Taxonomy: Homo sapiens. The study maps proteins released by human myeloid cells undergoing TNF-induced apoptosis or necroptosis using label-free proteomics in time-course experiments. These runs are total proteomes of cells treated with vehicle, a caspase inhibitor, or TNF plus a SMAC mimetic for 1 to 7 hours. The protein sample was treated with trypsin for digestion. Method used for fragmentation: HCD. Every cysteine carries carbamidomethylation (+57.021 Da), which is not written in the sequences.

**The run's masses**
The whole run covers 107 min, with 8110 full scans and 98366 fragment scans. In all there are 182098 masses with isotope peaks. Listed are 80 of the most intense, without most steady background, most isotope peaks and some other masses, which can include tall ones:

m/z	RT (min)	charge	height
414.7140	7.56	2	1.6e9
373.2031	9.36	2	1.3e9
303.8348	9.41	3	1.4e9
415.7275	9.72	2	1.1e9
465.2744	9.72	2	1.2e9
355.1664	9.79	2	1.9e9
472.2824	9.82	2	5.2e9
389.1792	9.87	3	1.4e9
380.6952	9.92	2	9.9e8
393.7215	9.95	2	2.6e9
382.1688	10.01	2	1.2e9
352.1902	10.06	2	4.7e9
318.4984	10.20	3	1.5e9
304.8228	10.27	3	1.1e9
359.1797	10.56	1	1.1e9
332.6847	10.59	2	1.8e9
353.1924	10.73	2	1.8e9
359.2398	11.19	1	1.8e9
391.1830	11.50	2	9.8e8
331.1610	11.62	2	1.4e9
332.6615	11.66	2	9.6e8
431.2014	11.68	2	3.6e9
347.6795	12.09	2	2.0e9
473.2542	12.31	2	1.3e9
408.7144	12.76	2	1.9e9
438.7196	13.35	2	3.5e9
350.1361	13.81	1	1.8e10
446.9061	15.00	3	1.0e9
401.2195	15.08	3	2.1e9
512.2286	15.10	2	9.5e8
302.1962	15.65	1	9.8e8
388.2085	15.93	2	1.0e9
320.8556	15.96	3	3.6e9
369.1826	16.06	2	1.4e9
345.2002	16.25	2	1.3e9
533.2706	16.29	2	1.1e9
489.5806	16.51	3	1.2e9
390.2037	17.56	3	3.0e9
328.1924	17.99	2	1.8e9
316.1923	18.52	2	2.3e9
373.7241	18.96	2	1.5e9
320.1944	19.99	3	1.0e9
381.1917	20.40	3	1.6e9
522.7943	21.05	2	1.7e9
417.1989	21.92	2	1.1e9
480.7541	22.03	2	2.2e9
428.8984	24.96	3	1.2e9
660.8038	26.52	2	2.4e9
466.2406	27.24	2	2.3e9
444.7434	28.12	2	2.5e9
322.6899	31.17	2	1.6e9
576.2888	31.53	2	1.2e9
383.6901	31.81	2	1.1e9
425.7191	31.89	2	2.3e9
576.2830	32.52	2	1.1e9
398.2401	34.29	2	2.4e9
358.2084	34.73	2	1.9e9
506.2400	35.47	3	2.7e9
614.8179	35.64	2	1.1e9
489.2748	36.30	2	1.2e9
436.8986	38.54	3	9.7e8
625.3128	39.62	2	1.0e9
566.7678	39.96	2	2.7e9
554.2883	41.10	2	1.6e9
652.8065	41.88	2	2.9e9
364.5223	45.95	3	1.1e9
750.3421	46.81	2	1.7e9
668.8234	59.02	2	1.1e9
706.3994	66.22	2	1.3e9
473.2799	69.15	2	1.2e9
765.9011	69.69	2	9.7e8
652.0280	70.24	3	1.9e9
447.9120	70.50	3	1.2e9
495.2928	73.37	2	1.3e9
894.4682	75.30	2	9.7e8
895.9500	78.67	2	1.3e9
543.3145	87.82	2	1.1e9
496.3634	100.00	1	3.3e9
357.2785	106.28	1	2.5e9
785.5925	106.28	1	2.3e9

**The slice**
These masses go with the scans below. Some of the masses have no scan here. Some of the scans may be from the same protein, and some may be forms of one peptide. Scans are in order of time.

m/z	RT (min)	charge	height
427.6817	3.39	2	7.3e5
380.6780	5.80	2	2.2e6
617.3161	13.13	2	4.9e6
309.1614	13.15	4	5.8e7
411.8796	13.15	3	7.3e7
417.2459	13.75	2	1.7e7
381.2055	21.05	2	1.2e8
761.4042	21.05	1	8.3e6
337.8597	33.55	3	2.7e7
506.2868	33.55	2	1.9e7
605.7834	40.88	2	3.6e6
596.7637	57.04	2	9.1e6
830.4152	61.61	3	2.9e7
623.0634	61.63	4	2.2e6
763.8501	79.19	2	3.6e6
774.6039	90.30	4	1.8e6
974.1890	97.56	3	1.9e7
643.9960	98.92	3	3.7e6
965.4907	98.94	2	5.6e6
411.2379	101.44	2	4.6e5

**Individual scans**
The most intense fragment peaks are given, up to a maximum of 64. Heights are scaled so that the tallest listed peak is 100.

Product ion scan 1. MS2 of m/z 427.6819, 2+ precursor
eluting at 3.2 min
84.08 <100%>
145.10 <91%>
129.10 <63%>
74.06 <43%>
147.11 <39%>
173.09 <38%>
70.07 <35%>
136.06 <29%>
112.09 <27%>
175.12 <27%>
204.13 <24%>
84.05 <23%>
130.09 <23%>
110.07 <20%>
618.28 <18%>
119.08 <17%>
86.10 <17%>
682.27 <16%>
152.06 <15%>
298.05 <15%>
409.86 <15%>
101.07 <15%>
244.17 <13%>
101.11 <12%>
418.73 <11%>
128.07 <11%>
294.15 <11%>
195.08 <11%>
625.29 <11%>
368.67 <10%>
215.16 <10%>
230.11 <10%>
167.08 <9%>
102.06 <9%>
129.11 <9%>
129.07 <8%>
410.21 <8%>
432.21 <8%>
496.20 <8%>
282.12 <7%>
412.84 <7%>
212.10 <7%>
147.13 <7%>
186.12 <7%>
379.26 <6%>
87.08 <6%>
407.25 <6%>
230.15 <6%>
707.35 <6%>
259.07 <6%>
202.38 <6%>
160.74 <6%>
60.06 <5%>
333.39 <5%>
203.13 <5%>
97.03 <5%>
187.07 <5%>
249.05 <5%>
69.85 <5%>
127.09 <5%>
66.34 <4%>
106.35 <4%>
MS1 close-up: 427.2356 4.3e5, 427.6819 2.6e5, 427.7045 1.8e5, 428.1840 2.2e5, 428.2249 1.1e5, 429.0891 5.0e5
Peak assignments: y1 +K (147.11), y2 +M(+15.99) (294.15), y4 +SD (496.20), y6 +GE (682.27), b2 +TA (173.09), b3 +G (230.11), y1-H2O (129.10), y1-NH3 (130.09), y2-CH4SO (230.15), y4-CH4SO (432.21), y6-CH4SO (618.28), b3-H2O (212.10), a1 (74.06), a2 (145.10), imm. E-H2O (84.05), imm. K-NH3 (84.08), imm. K (101.11), imm. E (102.06)
Best candidate: TAGESDM(+15.99)K
Conf.: 0.99

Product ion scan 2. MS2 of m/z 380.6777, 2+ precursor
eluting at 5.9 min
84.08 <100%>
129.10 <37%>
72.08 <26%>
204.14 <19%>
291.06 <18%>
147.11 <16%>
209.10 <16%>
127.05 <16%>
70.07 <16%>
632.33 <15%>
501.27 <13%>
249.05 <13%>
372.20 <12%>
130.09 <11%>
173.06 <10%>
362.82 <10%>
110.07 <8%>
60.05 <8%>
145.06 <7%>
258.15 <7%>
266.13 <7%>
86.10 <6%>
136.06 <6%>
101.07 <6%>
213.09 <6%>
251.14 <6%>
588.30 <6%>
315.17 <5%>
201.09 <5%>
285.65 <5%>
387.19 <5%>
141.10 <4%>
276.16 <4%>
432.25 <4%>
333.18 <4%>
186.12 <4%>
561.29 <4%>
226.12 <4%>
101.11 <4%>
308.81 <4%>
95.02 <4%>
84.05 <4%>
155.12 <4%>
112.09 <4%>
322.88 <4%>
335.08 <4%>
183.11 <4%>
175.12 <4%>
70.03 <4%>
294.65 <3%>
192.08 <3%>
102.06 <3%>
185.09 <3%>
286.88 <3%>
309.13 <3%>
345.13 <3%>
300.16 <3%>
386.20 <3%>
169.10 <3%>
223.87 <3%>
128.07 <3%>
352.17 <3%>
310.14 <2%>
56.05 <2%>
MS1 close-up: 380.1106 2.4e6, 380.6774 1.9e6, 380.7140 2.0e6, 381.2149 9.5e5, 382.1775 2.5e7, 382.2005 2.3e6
Peak assignments: y1 +K (147.11), y2 +E (276.16), y4 +PQ (501.27), y4++ (251.14), y5 +S (588.30), y5++ (294.65), b2 +GD (173.06), y1-H2O (129.10), y1-NH3 (130.09), y2-H2O (258.15), y3-H2O (386.20), y3-NH3 (387.19), y5-H2O++ (285.65), a2 (145.06), imm. S (60.05), imm. P (70.07), imm. E-H2O (84.05), imm. K-NH3 (84.08), imm. Q (101.07), imm. K (101.11), imm. E (102.06)
Best candidate: GDSPQEK
Conf.: 0.85
Other candidates: other, probability 0.15

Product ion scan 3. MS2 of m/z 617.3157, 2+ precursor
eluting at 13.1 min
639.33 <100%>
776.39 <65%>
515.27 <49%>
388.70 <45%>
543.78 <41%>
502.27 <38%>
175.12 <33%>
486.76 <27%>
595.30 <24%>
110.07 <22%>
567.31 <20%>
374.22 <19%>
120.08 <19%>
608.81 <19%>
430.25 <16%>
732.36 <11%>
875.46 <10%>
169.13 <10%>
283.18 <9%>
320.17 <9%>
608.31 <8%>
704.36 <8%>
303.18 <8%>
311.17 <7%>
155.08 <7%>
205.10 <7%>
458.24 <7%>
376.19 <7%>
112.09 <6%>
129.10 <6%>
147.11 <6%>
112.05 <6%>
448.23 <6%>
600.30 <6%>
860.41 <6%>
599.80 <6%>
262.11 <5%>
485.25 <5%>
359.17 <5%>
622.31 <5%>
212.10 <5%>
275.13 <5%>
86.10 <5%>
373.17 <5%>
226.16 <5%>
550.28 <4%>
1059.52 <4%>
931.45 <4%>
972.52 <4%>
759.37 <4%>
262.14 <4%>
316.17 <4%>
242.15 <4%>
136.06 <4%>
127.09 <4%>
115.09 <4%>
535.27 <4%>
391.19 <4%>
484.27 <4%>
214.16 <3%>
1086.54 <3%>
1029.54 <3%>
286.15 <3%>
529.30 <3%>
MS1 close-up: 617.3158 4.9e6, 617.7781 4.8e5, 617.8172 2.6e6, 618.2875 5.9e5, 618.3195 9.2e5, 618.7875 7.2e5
Peak assignments: y1 +R (175.12), y2 +Q (303.18), y3 +A (374.22), y4 +Q (502.27), y5 +H (639.33), y5++ (320.17), y6 +H (776.39), y6++ (388.70), y7 +V (875.46), y8 +P (972.52), y8++ (486.76), y9 +G (1029.54), y9++ (515.27), y10++ +G (543.78), b2 +FG (205.10), b4 +GP (359.17), b5 +V (458.24), b6 +H (595.30), b7 +H (732.36), b8 +Q (860.41), b10 +AQ (1059.52), y2-NH3 (286.15), y4-H2O (484.27), y4-NH3 (485.25), y5-NH3 (622.31), y6-NH3 (759.37), y10-NH3++ (535.27), a5 (430.25), a6 (567.31), a7 (704.36), p-H2O++ (608.31), p-NH3++ (608.81), int(GP-CO) (127.09), int(GP) (155.08), int(HH) (275.13), int(GGPV) (311.17), imm. H (110.07), imm. R-NH3 (112.09), imm. F (120.08)
Best candidate: FGGPVHHQAQR
Conf.: 0.99

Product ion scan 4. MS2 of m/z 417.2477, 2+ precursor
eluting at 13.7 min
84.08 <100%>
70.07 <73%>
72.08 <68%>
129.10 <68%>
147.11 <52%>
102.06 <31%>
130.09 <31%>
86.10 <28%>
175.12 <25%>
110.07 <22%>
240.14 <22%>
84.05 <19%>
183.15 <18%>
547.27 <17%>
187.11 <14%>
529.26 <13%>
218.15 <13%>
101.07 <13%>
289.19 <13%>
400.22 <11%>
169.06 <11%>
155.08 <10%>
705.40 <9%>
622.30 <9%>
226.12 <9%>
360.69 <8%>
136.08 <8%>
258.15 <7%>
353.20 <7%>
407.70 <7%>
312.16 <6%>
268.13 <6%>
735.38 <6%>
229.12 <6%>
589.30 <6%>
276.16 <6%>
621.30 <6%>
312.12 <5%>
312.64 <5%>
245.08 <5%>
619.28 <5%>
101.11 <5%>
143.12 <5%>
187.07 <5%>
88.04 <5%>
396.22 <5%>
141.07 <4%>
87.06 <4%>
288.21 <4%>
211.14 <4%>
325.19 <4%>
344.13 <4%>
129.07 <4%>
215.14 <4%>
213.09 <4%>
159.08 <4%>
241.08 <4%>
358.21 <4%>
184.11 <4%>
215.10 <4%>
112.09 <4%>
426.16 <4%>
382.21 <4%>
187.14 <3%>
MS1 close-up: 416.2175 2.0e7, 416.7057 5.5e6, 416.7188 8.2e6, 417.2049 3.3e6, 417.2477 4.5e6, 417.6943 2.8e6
Peak assignments: y1 +K (147.11), y6 (705.40), y6++ (353.20), y1-H2O (129.10), y1-NH3 (130.09), a1 (101.11), int(PQVA) (396.22), imm. P (70.07), imm. V (72.08), imm. Q-NH3 (84.05), imm. K-NH3 (84.08), imm. Q (101.07), imm. Y (136.08)
Best candidate: KPQVAYK
Conf.: 0.75
Other candidates: other, probability 0.25

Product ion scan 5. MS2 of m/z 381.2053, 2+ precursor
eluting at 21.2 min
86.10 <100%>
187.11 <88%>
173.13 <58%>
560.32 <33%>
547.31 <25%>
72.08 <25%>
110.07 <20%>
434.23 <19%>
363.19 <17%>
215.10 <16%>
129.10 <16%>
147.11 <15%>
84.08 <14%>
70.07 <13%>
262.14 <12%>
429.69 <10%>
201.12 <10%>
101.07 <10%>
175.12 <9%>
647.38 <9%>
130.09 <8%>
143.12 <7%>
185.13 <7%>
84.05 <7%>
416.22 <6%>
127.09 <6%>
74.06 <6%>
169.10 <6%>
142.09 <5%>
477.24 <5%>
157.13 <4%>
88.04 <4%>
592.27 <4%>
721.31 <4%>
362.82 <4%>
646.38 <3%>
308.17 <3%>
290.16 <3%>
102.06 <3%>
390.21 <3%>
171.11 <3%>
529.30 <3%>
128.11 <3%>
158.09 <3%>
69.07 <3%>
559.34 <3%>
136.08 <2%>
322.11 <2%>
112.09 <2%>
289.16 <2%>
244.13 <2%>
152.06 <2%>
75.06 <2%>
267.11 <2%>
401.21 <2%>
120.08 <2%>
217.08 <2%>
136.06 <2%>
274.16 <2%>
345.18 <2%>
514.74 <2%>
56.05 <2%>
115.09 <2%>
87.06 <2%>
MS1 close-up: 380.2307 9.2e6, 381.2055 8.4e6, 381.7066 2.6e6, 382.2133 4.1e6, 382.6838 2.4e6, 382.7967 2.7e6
Peak assignments: y1 +K (147.11), y2 +D (262.14), y3 +T (363.19), y4 +A (434.23), y5 +I (547.31), y5++ (274.16), y6 +V (646.38), b2 +DV (215.10), y1-H2O (129.10), y1-NH3 (130.09), y2-H2O (244.13), y3-H2O (345.18), y4-H2O (416.22), y5-H2O (529.30), a1 (88.04), a2 (187.11), int(IA-CO) (157.13), int(IA) (185.13), int(TD) (217.08), int(IATD) (401.21), imm. V (72.08), imm. T (74.06), imm. K-NH3 (84.08), imm. L/I (86.10)
Best candidate: DVIATDK
Conf.: 0.99
Probably co-isolated: LGIHEDSTNR (3+), giving b2 (171.11), y1 (175.12), y2 (289.16), y3 (390.21), y4 (477.24), y5 (592.27), y6 (721.31)

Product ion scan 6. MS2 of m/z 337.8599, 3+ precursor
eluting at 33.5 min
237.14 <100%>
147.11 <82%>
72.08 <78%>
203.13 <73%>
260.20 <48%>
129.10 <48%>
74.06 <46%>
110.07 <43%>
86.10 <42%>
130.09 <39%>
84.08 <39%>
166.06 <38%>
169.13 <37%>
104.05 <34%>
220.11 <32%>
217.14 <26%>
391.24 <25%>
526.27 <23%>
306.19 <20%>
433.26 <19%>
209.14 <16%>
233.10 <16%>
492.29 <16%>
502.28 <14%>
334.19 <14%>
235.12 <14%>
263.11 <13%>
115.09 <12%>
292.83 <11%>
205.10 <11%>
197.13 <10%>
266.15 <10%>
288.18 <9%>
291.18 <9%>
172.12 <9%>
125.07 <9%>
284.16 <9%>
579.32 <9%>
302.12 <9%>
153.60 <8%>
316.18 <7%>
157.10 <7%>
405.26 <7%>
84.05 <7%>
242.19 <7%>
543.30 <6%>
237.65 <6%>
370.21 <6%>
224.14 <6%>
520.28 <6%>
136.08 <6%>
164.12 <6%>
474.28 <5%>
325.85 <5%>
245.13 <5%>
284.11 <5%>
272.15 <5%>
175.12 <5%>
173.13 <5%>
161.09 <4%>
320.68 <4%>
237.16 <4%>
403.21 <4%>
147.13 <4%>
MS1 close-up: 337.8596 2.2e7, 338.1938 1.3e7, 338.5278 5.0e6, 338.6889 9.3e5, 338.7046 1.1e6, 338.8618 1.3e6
Peak assignments: y1 +K (147.11), y1++ (74.06), y2 +I (260.20), y3 +M (391.24), y4 +T (492.29), y5 +S (579.32), b2 +VH (237.14), b3 +P (334.19), b4 +V (433.26), b5 +S (520.28), y1-H2O (129.10), y1-NH3 (130.09), y2-H2O (242.19), b3-H2O (316.18), b5-H2O (502.28), a2 (209.14), a3 (306.19), a4 (405.26), int(PV-CO) (169.13), int(PV) (197.13), int(TM-CO) (205.10), int(MI-CO) (217.14), int(TM) (233.10), int(HP) (235.12), int(MI) (245.13), int(PVS-H2O) (266.15), int(PVS) (284.16), imm. V (72.08), imm. K-NH3 (84.08), imm. L/I (86.10), imm. M (104.05), imm. H (110.07)
Best candidate: VHPVSTMIK
Conf.: 0.99

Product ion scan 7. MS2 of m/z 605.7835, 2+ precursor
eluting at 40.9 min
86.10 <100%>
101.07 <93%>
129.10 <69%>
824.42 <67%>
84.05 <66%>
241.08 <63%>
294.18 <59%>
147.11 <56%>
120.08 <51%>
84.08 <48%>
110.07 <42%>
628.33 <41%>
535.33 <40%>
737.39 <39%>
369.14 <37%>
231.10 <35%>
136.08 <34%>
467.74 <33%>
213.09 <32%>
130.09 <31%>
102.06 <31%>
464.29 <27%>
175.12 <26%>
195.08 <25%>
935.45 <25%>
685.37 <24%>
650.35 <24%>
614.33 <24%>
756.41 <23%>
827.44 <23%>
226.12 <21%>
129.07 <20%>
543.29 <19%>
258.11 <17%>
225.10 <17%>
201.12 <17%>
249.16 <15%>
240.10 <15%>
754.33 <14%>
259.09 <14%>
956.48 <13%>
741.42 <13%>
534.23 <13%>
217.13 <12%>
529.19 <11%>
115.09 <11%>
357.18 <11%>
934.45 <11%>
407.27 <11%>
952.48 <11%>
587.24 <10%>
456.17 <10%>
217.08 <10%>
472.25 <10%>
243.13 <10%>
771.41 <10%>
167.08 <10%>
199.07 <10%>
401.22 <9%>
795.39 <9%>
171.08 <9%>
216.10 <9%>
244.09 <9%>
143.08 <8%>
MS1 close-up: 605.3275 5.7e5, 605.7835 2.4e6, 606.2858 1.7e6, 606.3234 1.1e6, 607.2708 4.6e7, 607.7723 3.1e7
Peak assignments: y1 +K (147.11), y2 +F (294.18), y3 +L (407.27), y4 +G (464.29), y5 +A (535.33), y6 +D (650.35), y7 +S (737.39), y8 +S (824.42), y9 +Q (952.48), b2 +EE (259.09), y1-H2O (129.10), y1-NH3 (130.09), y9-NH3 (935.45), y9-H2O++ (467.74), b2-H2O (241.08), b3-H2O (369.14), b4-H2O (456.17), a1 (102.06), a2 (231.10), int(AG) (129.07), int(QS) (216.10), int(EQ-H2O) (240.10), int(DAG) (244.09), int(EQ) (258.11), int(DAGL) (357.18), imm. E-H2O (84.05), imm. K-NH3 (84.08), imm. L/I (86.10), imm. Q (101.07), imm. F (120.08)
Best candidate: EEQSSDAGLFK
Conf.: 0.99
Probably co-isolated: AALEAAAAAAPER (2+), giving b2 (143.08), y1 (175.12), y3 (401.22), y4 (472.25), y5 (543.29), y6 (614.33), y7 (685.37), y8 (756.41), y9 (827.44), y10 (956.48)

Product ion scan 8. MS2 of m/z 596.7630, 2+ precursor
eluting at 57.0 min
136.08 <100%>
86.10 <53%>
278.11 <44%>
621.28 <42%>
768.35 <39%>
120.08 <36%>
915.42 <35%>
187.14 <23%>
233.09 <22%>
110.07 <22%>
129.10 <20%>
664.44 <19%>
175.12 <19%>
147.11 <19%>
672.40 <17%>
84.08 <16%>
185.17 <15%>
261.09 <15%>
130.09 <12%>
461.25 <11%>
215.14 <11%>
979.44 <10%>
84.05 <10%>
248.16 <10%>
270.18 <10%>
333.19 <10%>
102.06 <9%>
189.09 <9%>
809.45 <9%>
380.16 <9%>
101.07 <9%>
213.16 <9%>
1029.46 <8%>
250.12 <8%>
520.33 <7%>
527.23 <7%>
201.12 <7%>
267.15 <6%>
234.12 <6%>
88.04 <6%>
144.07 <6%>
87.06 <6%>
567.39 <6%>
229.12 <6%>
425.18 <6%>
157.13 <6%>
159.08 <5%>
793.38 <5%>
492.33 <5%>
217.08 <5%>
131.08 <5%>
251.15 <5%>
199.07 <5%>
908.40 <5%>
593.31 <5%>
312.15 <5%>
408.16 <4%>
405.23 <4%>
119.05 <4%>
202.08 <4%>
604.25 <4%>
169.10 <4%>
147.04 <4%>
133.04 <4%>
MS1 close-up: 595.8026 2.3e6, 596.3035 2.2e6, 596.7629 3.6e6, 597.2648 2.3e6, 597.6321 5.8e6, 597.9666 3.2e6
Peak assignments: y1 +R (175.12), y3 +GT (333.19), y4 +Q (461.25), y5 +C (621.28), y6 +F (768.35), y7 +F (915.42), y8 +N (1029.46), b2 +YN (278.11), b3 +F (425.18), y5-NH3 (604.25), b2-NH3 (261.09), b3-NH3 (408.16), a2 (250.12), int(GT-CO) (131.08), int(GT) (159.08), imm. Q-NH3 (84.05), imm. N (87.06), imm. Q (101.07), imm. F (120.08), imm. C(cam) (133.04), imm. Y (136.08)
Best candidate: YNFFCQGTR
Conf.: 0.99
Probably co-isolated: LGVLHPDVITK (2+), giving y1 (147.11), y2 (248.16), b3 (270.18), b5 (520.33), y6 (672.40), y7 (809.45)

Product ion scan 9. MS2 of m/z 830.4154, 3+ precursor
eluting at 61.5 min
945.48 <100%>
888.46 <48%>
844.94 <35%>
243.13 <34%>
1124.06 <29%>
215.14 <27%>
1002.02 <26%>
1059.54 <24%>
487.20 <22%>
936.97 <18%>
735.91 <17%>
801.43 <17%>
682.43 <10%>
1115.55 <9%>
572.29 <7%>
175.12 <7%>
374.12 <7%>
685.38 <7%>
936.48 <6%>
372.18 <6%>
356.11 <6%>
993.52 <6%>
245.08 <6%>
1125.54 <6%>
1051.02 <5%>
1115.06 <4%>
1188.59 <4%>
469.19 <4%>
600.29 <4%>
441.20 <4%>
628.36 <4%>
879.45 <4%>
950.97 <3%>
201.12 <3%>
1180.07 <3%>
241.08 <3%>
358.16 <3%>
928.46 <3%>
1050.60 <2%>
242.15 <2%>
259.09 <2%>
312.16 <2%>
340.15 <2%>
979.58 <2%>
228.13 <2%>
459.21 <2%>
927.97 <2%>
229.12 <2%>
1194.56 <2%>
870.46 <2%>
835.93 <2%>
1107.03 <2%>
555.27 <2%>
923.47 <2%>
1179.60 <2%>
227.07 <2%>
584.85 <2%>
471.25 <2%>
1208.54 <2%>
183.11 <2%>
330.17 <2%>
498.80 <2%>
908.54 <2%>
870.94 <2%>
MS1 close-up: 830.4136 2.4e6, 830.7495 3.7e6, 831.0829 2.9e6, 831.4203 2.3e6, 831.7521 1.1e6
Peak assignments: y1 +R (175.12), y6 (682.43), y9++ +ASR (498.80), y11++ +TA (584.85), y12++ +S (628.36), y13++ +N (685.38), y14++ +T (735.91), y15++ +M (801.43), y16++ +S (844.94), y17++ +S (888.46), y18++ +N (945.48), y19++ +I (1002.02), y20++ +D (1059.54), y21++ +E (1124.06), y22++ +E (1188.59), b2 +LE (243.13), b3 +E (372.18), b4 +D (487.20), b5 +I (600.29), y8-NH3 (908.54), y10-NH3 (1050.60), y16-H2O++ (835.93), y17-H2O++ (879.45), y18-H2O++ (936.48), y18-NH3++ (936.97), y19-NH3++ (993.52), y20-NH3++ (1051.02), y21-H2O++ (1115.06), y21-NH3++ (1115.55), y22-NH3++ (1180.07), b4-H2O (469.19), a2 (215.14), a4 (459.21), a5 (572.29), int(VT-H2O) (183.11), int(VT) (201.12), int(ED-H2O) (227.07), int(IN) (228.13), int(DI) (229.12), int(EE-H2O) (241.08), int(ED) (245.08), int(EE) (259.09), int(EDI-H2O) (340.15), int(EED-H2O) (356.11), int(EDI) (358.16), int(EED) (374.12)
Best candidate: LEEDINSSMTNSTAASRPPVTLR
Conf.: 0.99

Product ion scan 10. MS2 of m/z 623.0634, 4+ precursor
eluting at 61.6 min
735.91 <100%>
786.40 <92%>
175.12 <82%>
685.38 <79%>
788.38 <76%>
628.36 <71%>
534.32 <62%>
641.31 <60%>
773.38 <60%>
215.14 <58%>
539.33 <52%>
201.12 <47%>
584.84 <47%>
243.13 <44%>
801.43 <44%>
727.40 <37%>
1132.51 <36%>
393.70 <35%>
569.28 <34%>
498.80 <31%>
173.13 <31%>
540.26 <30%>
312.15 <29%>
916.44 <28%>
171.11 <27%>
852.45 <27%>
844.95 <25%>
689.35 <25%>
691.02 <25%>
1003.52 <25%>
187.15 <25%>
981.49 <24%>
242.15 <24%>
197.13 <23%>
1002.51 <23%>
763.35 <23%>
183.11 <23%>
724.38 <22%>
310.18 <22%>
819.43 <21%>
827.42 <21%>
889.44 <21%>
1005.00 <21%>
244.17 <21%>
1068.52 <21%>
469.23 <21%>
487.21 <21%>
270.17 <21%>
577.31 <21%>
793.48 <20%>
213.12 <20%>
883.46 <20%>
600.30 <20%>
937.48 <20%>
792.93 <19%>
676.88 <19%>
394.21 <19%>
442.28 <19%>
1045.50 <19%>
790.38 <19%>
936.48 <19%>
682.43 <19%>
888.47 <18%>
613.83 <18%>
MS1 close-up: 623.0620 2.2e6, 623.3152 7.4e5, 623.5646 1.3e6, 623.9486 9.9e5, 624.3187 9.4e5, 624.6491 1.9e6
Same neutral mass as scan 9, at another charge and at about the same time. Recurring here: scan 9's y9++, y11++, y12++, y13++, y14++, y15++, y16++ and y17++.
Peak assignments: y1 +R (175.12), y6 (682.43), y9++ +ASR (498.80), y10++ +A (534.32), y11++ +T (584.84), y12++ +S (628.36), y13++ +N (685.38), y14++ +T (735.91), y15++ +M (801.43), y16++ +S (844.95), y17++ +S (888.47), b2 +LE (243.13), b4 +ED (487.21), b5 +I (600.30), y13-NH3++ (676.88), y14-NH3++ (727.40), y18-H2O++ (936.48), a2 (215.14)
Best candidate: LEEDINSSMTNSTAASRPPVTLR
Conf.: 0.99

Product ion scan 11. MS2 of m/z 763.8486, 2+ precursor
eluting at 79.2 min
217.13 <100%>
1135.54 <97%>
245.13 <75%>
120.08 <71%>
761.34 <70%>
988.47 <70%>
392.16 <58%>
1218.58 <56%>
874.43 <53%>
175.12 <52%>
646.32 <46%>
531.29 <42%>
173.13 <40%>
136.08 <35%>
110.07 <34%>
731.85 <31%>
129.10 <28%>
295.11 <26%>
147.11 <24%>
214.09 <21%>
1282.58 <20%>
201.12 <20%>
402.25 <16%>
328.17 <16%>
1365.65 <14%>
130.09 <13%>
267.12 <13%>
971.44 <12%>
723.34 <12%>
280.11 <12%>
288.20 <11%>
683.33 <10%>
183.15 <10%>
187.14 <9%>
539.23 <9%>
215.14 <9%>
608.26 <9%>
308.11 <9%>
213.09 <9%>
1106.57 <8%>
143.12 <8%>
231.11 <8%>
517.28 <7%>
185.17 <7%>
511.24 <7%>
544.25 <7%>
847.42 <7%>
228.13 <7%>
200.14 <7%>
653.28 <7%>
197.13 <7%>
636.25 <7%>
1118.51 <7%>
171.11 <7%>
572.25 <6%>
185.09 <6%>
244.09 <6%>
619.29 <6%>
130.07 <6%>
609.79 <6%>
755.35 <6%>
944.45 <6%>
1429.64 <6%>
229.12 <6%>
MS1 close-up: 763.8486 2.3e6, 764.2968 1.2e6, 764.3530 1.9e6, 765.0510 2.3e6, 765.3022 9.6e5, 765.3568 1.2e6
Peak assignments: y1 +R (175.12), y2 +I (288.20), y3 +N (402.25), y4 +E (531.29), y5 +D (646.32), y6 +D (761.34), y7 +L (874.43), y8 +N (988.47), y9 +F (1135.54), y10 +M(+15.99) (1282.58), y11 +F (1429.64), b2 +PF (245.13), b3 +M(+15.99) (392.16), b4 +F (539.23), b5 +N (653.28), y8-NH3 (971.44), y9-NH3 (1118.51), y10-CH4SO (1218.58), y11-CH4SO (1365.65), b3-CH4SO (328.17), b5-NH3 (636.25), a2 (217.13), a4 (511.24), p-CH4SO++ (731.85), int(NL-CO) (200.14), int(LD-CO) (201.12), int(NL) (228.13), int(LD) (229.12), int(EN) (244.09), int(FM(+15.99)-CO) (267.12), int(FM(+15.99)) (295.11), imm. F (120.08)
Best candidate: PFM(+15.99)FNLDDENIR
Conf.: 0.99

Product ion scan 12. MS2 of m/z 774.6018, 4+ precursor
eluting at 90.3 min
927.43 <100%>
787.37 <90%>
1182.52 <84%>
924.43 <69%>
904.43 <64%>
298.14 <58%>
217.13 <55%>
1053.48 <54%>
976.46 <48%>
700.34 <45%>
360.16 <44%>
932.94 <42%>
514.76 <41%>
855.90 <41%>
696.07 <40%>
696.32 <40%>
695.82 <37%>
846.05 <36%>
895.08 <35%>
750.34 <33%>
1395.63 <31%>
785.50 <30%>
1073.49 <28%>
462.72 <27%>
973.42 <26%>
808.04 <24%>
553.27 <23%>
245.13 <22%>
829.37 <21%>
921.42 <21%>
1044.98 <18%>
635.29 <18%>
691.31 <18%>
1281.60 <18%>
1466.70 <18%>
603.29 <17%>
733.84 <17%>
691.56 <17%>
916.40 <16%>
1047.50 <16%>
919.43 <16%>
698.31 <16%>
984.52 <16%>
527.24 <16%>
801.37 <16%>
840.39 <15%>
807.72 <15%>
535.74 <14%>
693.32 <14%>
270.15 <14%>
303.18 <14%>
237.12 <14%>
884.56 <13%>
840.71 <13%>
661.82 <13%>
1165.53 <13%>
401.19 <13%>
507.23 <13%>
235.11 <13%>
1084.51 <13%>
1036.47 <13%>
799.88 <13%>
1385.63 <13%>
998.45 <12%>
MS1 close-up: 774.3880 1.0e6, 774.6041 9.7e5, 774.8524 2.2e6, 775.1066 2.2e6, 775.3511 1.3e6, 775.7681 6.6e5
Peak assignments: y3 +GAR (303.18), y5 +SY (553.27), y6 +F (700.34), y7 +S (787.37), y8 +H (924.43), y8++ (462.72), y9 +E (1053.48), y9++ (527.24), y10 +E (1182.52), y11 +V (1281.60), y12 +N (1395.63), y12++ (698.31), y13++ +A (733.84), y15++ +PF (855.90), y16++ +P (904.43), y16+++ (603.29), y17++ +G (932.94), y18++ +S (976.46), y19++ +H (1044.98), y20++ +G (1073.49), y22+++ +FQ (807.72), y23+++ +D (846.05), y24+++ +F (895.08), y25+++ +P (927.43), y25++++ (695.82), b13 (1385.63), b13++ (693.32), y19-NH3++ (1036.47), b3-H2O (298.14), int(PF-CO) (217.13), int(SF) (235.11), int(PF) (245.13), int(PFD) (360.16), int(PFDF) (507.23), int(PFDFQ) (635.29), y25++++ 13C (696.07), y25++++ 13C2 (696.32)
Best candidate: DSLPFDFQGHSGPPFANVEEHSFSYGAR
Conf.: 0.99

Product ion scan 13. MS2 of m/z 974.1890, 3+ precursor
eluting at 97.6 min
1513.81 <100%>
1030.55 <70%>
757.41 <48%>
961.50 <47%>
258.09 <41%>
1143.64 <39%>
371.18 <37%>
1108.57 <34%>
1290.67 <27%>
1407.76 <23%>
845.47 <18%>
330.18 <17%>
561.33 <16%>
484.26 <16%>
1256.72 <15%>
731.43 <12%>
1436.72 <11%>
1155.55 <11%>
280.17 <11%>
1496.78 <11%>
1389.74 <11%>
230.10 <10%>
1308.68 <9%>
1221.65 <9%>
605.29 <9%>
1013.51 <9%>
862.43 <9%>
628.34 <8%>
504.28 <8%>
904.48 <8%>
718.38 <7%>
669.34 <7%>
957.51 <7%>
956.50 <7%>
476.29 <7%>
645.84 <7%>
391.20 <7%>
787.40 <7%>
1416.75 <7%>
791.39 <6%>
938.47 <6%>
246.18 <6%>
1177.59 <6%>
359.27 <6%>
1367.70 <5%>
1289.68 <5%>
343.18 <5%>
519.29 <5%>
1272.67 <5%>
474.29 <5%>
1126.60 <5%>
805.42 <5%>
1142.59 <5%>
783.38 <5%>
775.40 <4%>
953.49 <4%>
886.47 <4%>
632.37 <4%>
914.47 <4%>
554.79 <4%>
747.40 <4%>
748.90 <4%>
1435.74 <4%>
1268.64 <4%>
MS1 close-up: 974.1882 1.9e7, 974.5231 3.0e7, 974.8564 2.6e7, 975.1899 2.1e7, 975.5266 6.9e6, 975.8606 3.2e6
Peak assignments: y2 +VK (246.18), y3 +L (359.27), y4 +D (474.29), y5 +S (561.33), y7 +GI (731.43), y8 +N (845.47), y10 +GQ (1030.55), y11 +L (1143.64), y12 +I (1256.72), y13 +C (1416.75), y14 +P (1513.81), y14++ (757.41), b4 (391.20), b5 +I (504.28), b6 +K (632.37), b7 +D (747.40), b8 +D (862.43), b9 +V (961.50), b10 +F (1108.57), b10++ (554.79), b11 +L (1221.65), b12 +S (1308.68), b13 +V (1407.76), y9-NH3 (956.50), y14-NH3 (1496.78), y14-NH3++ (748.90), b12-H2O (1290.67), b12-H2O++ (645.84), b13-H2O (1389.74), a5 (476.29), int(PC-CO) (230.10), int(PC) (258.09), int(PCI) (371.18), int(PCIL) (484.26), int(PCILGQ) (669.34), y9-NH3 13C (957.51)
Best candidate: GLYGIKDDVFLSVPCILGQNGISDLVK
Conf.: 0.99

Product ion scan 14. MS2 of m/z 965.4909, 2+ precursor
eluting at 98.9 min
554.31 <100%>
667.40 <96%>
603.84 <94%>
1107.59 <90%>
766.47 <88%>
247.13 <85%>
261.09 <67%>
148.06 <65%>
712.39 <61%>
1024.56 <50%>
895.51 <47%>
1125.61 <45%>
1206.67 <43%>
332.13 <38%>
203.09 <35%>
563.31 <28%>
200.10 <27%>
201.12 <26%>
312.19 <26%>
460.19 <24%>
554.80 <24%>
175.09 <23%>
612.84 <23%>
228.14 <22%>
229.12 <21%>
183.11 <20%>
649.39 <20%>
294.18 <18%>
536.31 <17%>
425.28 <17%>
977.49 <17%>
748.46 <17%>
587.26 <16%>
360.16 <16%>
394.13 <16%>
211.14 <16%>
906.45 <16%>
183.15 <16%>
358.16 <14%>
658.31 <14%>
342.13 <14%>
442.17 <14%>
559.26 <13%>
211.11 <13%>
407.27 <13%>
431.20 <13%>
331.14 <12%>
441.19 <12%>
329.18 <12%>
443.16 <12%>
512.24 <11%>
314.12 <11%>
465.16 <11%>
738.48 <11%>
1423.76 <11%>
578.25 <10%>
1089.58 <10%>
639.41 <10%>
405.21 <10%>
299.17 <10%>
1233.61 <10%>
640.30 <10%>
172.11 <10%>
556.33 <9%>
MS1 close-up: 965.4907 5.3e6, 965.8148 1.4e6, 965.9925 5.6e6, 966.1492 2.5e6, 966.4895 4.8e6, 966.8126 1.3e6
Peak assignments: y1 +E (148.06), y2 +V (247.13), y5 +AME (578.25), b2 +PL (211.14), b3 +T (312.19), b4 +L (425.28), b6 +EL (667.40), b7 +V (766.47), b8 +E (895.51), b9 +E (1024.56), b10 +T (1125.61), b13 +VQA (1423.76), y2-H2O (229.12), y3-H2O (358.16), b3-H2O (294.18), b4-H2O (407.27), b5-H2O (536.31), b6-H2O (649.39), b7-H2O (748.46), b10-H2O (1107.59), b11-H2O (1206.67), a2 (183.15), a6 (639.41), a7 (738.48), int(QA-CO) (172.11), int(AM-CO) (175.09), int(TV-H2O) (183.11), int(QA) (200.10), int(TV) (201.12), int(AM) (203.09), int(VQ) (228.14), int(ME) (261.09), int(VQA) (299.17), int(AME-H2O) (314.12), int(TVQ) (329.18), int(QAM) (331.14), int(AME) (332.13), int(MEV) (360.16), int(AMEV) (431.20), int(QAME) (460.19)
Best candidate: PLTLELVEETVQAMEVE
Conf.: 0.99

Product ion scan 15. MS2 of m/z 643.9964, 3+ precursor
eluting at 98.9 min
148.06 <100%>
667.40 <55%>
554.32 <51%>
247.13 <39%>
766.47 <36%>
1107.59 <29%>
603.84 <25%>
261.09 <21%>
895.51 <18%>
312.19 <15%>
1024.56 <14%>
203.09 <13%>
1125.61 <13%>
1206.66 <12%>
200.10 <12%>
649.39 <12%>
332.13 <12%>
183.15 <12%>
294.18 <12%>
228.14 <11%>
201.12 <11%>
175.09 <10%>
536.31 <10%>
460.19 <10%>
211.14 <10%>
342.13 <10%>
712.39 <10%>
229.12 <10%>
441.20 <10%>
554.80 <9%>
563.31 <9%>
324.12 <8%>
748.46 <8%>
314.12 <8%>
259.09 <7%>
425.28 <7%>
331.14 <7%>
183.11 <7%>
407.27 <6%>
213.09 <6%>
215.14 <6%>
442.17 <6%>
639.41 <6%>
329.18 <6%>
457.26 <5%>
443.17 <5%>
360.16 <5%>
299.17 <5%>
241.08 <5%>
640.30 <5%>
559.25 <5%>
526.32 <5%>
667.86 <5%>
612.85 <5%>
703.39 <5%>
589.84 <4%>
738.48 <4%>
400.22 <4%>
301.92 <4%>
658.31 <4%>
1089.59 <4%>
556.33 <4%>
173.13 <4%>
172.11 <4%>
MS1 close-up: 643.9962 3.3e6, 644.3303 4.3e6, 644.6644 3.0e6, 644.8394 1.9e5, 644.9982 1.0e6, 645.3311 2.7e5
The same neutral mass as scan 14, in a different charge state and at about the same time. Shared peaks include scan 14's b4, b6, b7, b8, b9, b10, y1 and y2.
Peak assignments: y1 +E (148.06), y2 +V (247.13), b2 +PL (211.14), b3 +T (312.19), b4 +L (425.28), b5 +E (554.32), b6 +L (667.40), b7 +V (766.47), b8 +E (895.51), b9 +E (1024.56), b10 +T (1125.61), y2-H2O (229.12), b3-H2O (294.18), b4-H2O (407.27), b5-H2O (536.31), b6-H2O (649.39), b7-H2O (748.46), b10-H2O (1107.59), b11-H2O (1206.66), a2 (183.15), a5 (526.32), a6 (639.41), a7 (738.48), int(QA-CO) (172.11), int(TV-CO) (173.13), int(AM-CO) (175.09), int(TV-H2O) (183.11), int(QA) (200.10), int(TV) (201.12), int(AM) (203.09), int(LT) (215.14), int(VQ) (228.14), int(EE-H2O) (241.08), int(EE) (259.09), int(ME) (261.09), int(VQA) (299.17), int(AME-H2O) (314.12), int(TVQ) (329.18), int(QAM) (331.14), int(AME) (332.13), int(MEV) (360.16), int(TVQA) (400.22), int(LTLE) (457.26), int(QAME) (460.19)
Best candidate: PLTLELVEETVQAMEVE
Conf.: 0.99

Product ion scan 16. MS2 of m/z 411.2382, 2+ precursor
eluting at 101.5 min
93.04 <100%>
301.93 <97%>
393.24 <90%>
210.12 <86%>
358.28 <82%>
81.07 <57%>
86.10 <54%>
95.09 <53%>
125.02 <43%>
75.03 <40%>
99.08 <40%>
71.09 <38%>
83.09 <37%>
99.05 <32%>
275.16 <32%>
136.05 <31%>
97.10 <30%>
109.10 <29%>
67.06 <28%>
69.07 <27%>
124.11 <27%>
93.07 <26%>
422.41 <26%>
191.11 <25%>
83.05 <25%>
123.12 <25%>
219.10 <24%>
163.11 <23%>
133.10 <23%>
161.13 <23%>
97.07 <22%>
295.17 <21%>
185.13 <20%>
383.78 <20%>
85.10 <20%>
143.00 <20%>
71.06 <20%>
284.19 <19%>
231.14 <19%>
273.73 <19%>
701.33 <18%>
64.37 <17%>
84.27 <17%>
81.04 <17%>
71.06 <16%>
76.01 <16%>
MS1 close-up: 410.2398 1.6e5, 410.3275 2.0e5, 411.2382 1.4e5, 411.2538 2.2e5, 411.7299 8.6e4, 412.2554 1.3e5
Peak assignments: no assignments
Best candidate: unidentified

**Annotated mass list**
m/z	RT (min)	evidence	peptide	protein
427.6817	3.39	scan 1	TAGESDM(+15.99)K	ELOVL5
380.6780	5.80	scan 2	GDSPQEK	TFAM
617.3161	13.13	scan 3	FGGPVHHQAQR	ELAVL1
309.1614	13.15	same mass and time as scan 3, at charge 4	FGGPVHHQAQR	ELAVL1
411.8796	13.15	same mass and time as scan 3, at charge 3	FGGPVHHQAQR	ELAVL1
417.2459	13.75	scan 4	KPQVAYK (uncertain)	PLEKHA2, if the peptide is right
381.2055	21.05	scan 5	DVIATDK	MDH1
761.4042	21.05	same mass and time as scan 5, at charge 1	DVIATDK	MDH1
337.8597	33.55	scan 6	VHPVSTMIK	LDHA
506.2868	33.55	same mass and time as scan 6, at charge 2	VHPVSTMIK	LDHA
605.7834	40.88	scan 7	EEQSSDAGLFK	RBM6
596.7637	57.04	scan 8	YNFFCQGTR	ELOVL5
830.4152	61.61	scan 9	LEEDINSSMTNSTAASRPPVTLR	PCBP1
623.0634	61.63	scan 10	LEEDINSSMTNSTAASRPPVTLR	PCBP1
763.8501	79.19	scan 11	PFM(+15.99)FNLDDENIR	PLEKHA2
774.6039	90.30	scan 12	DSLPFDFQGHSGPPFANVEEHSFSYGAR	RBM6
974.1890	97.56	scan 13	GLYGIKDDVFLSVPCILGQNGISDLVK	LDHA
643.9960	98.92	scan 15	PLTLELVEETVQAMEVE	PSMB10
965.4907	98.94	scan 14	PLTLELVEETVQAMEVE	PSMB10
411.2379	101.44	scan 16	unassigned	-

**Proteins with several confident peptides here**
- Scans 1 and 8: 2 peptides of Very long chain fatty acid elongase 5 (ELOVL5, Q9NYP7). These scans cover residues 92-108 of its 299 residues.
- Scans 6 and 13: 2 peptides of L-lactate dehydrogenase A chain (LDHA, P00338). These scans cover residues 270-305 of its 332 residues.
- Scans 7 and 12: 2 peptides of RNA-binding protein 6 (RBM6, P78332). These scans cover residues 51-78 and 376-386 of its 1123 residues.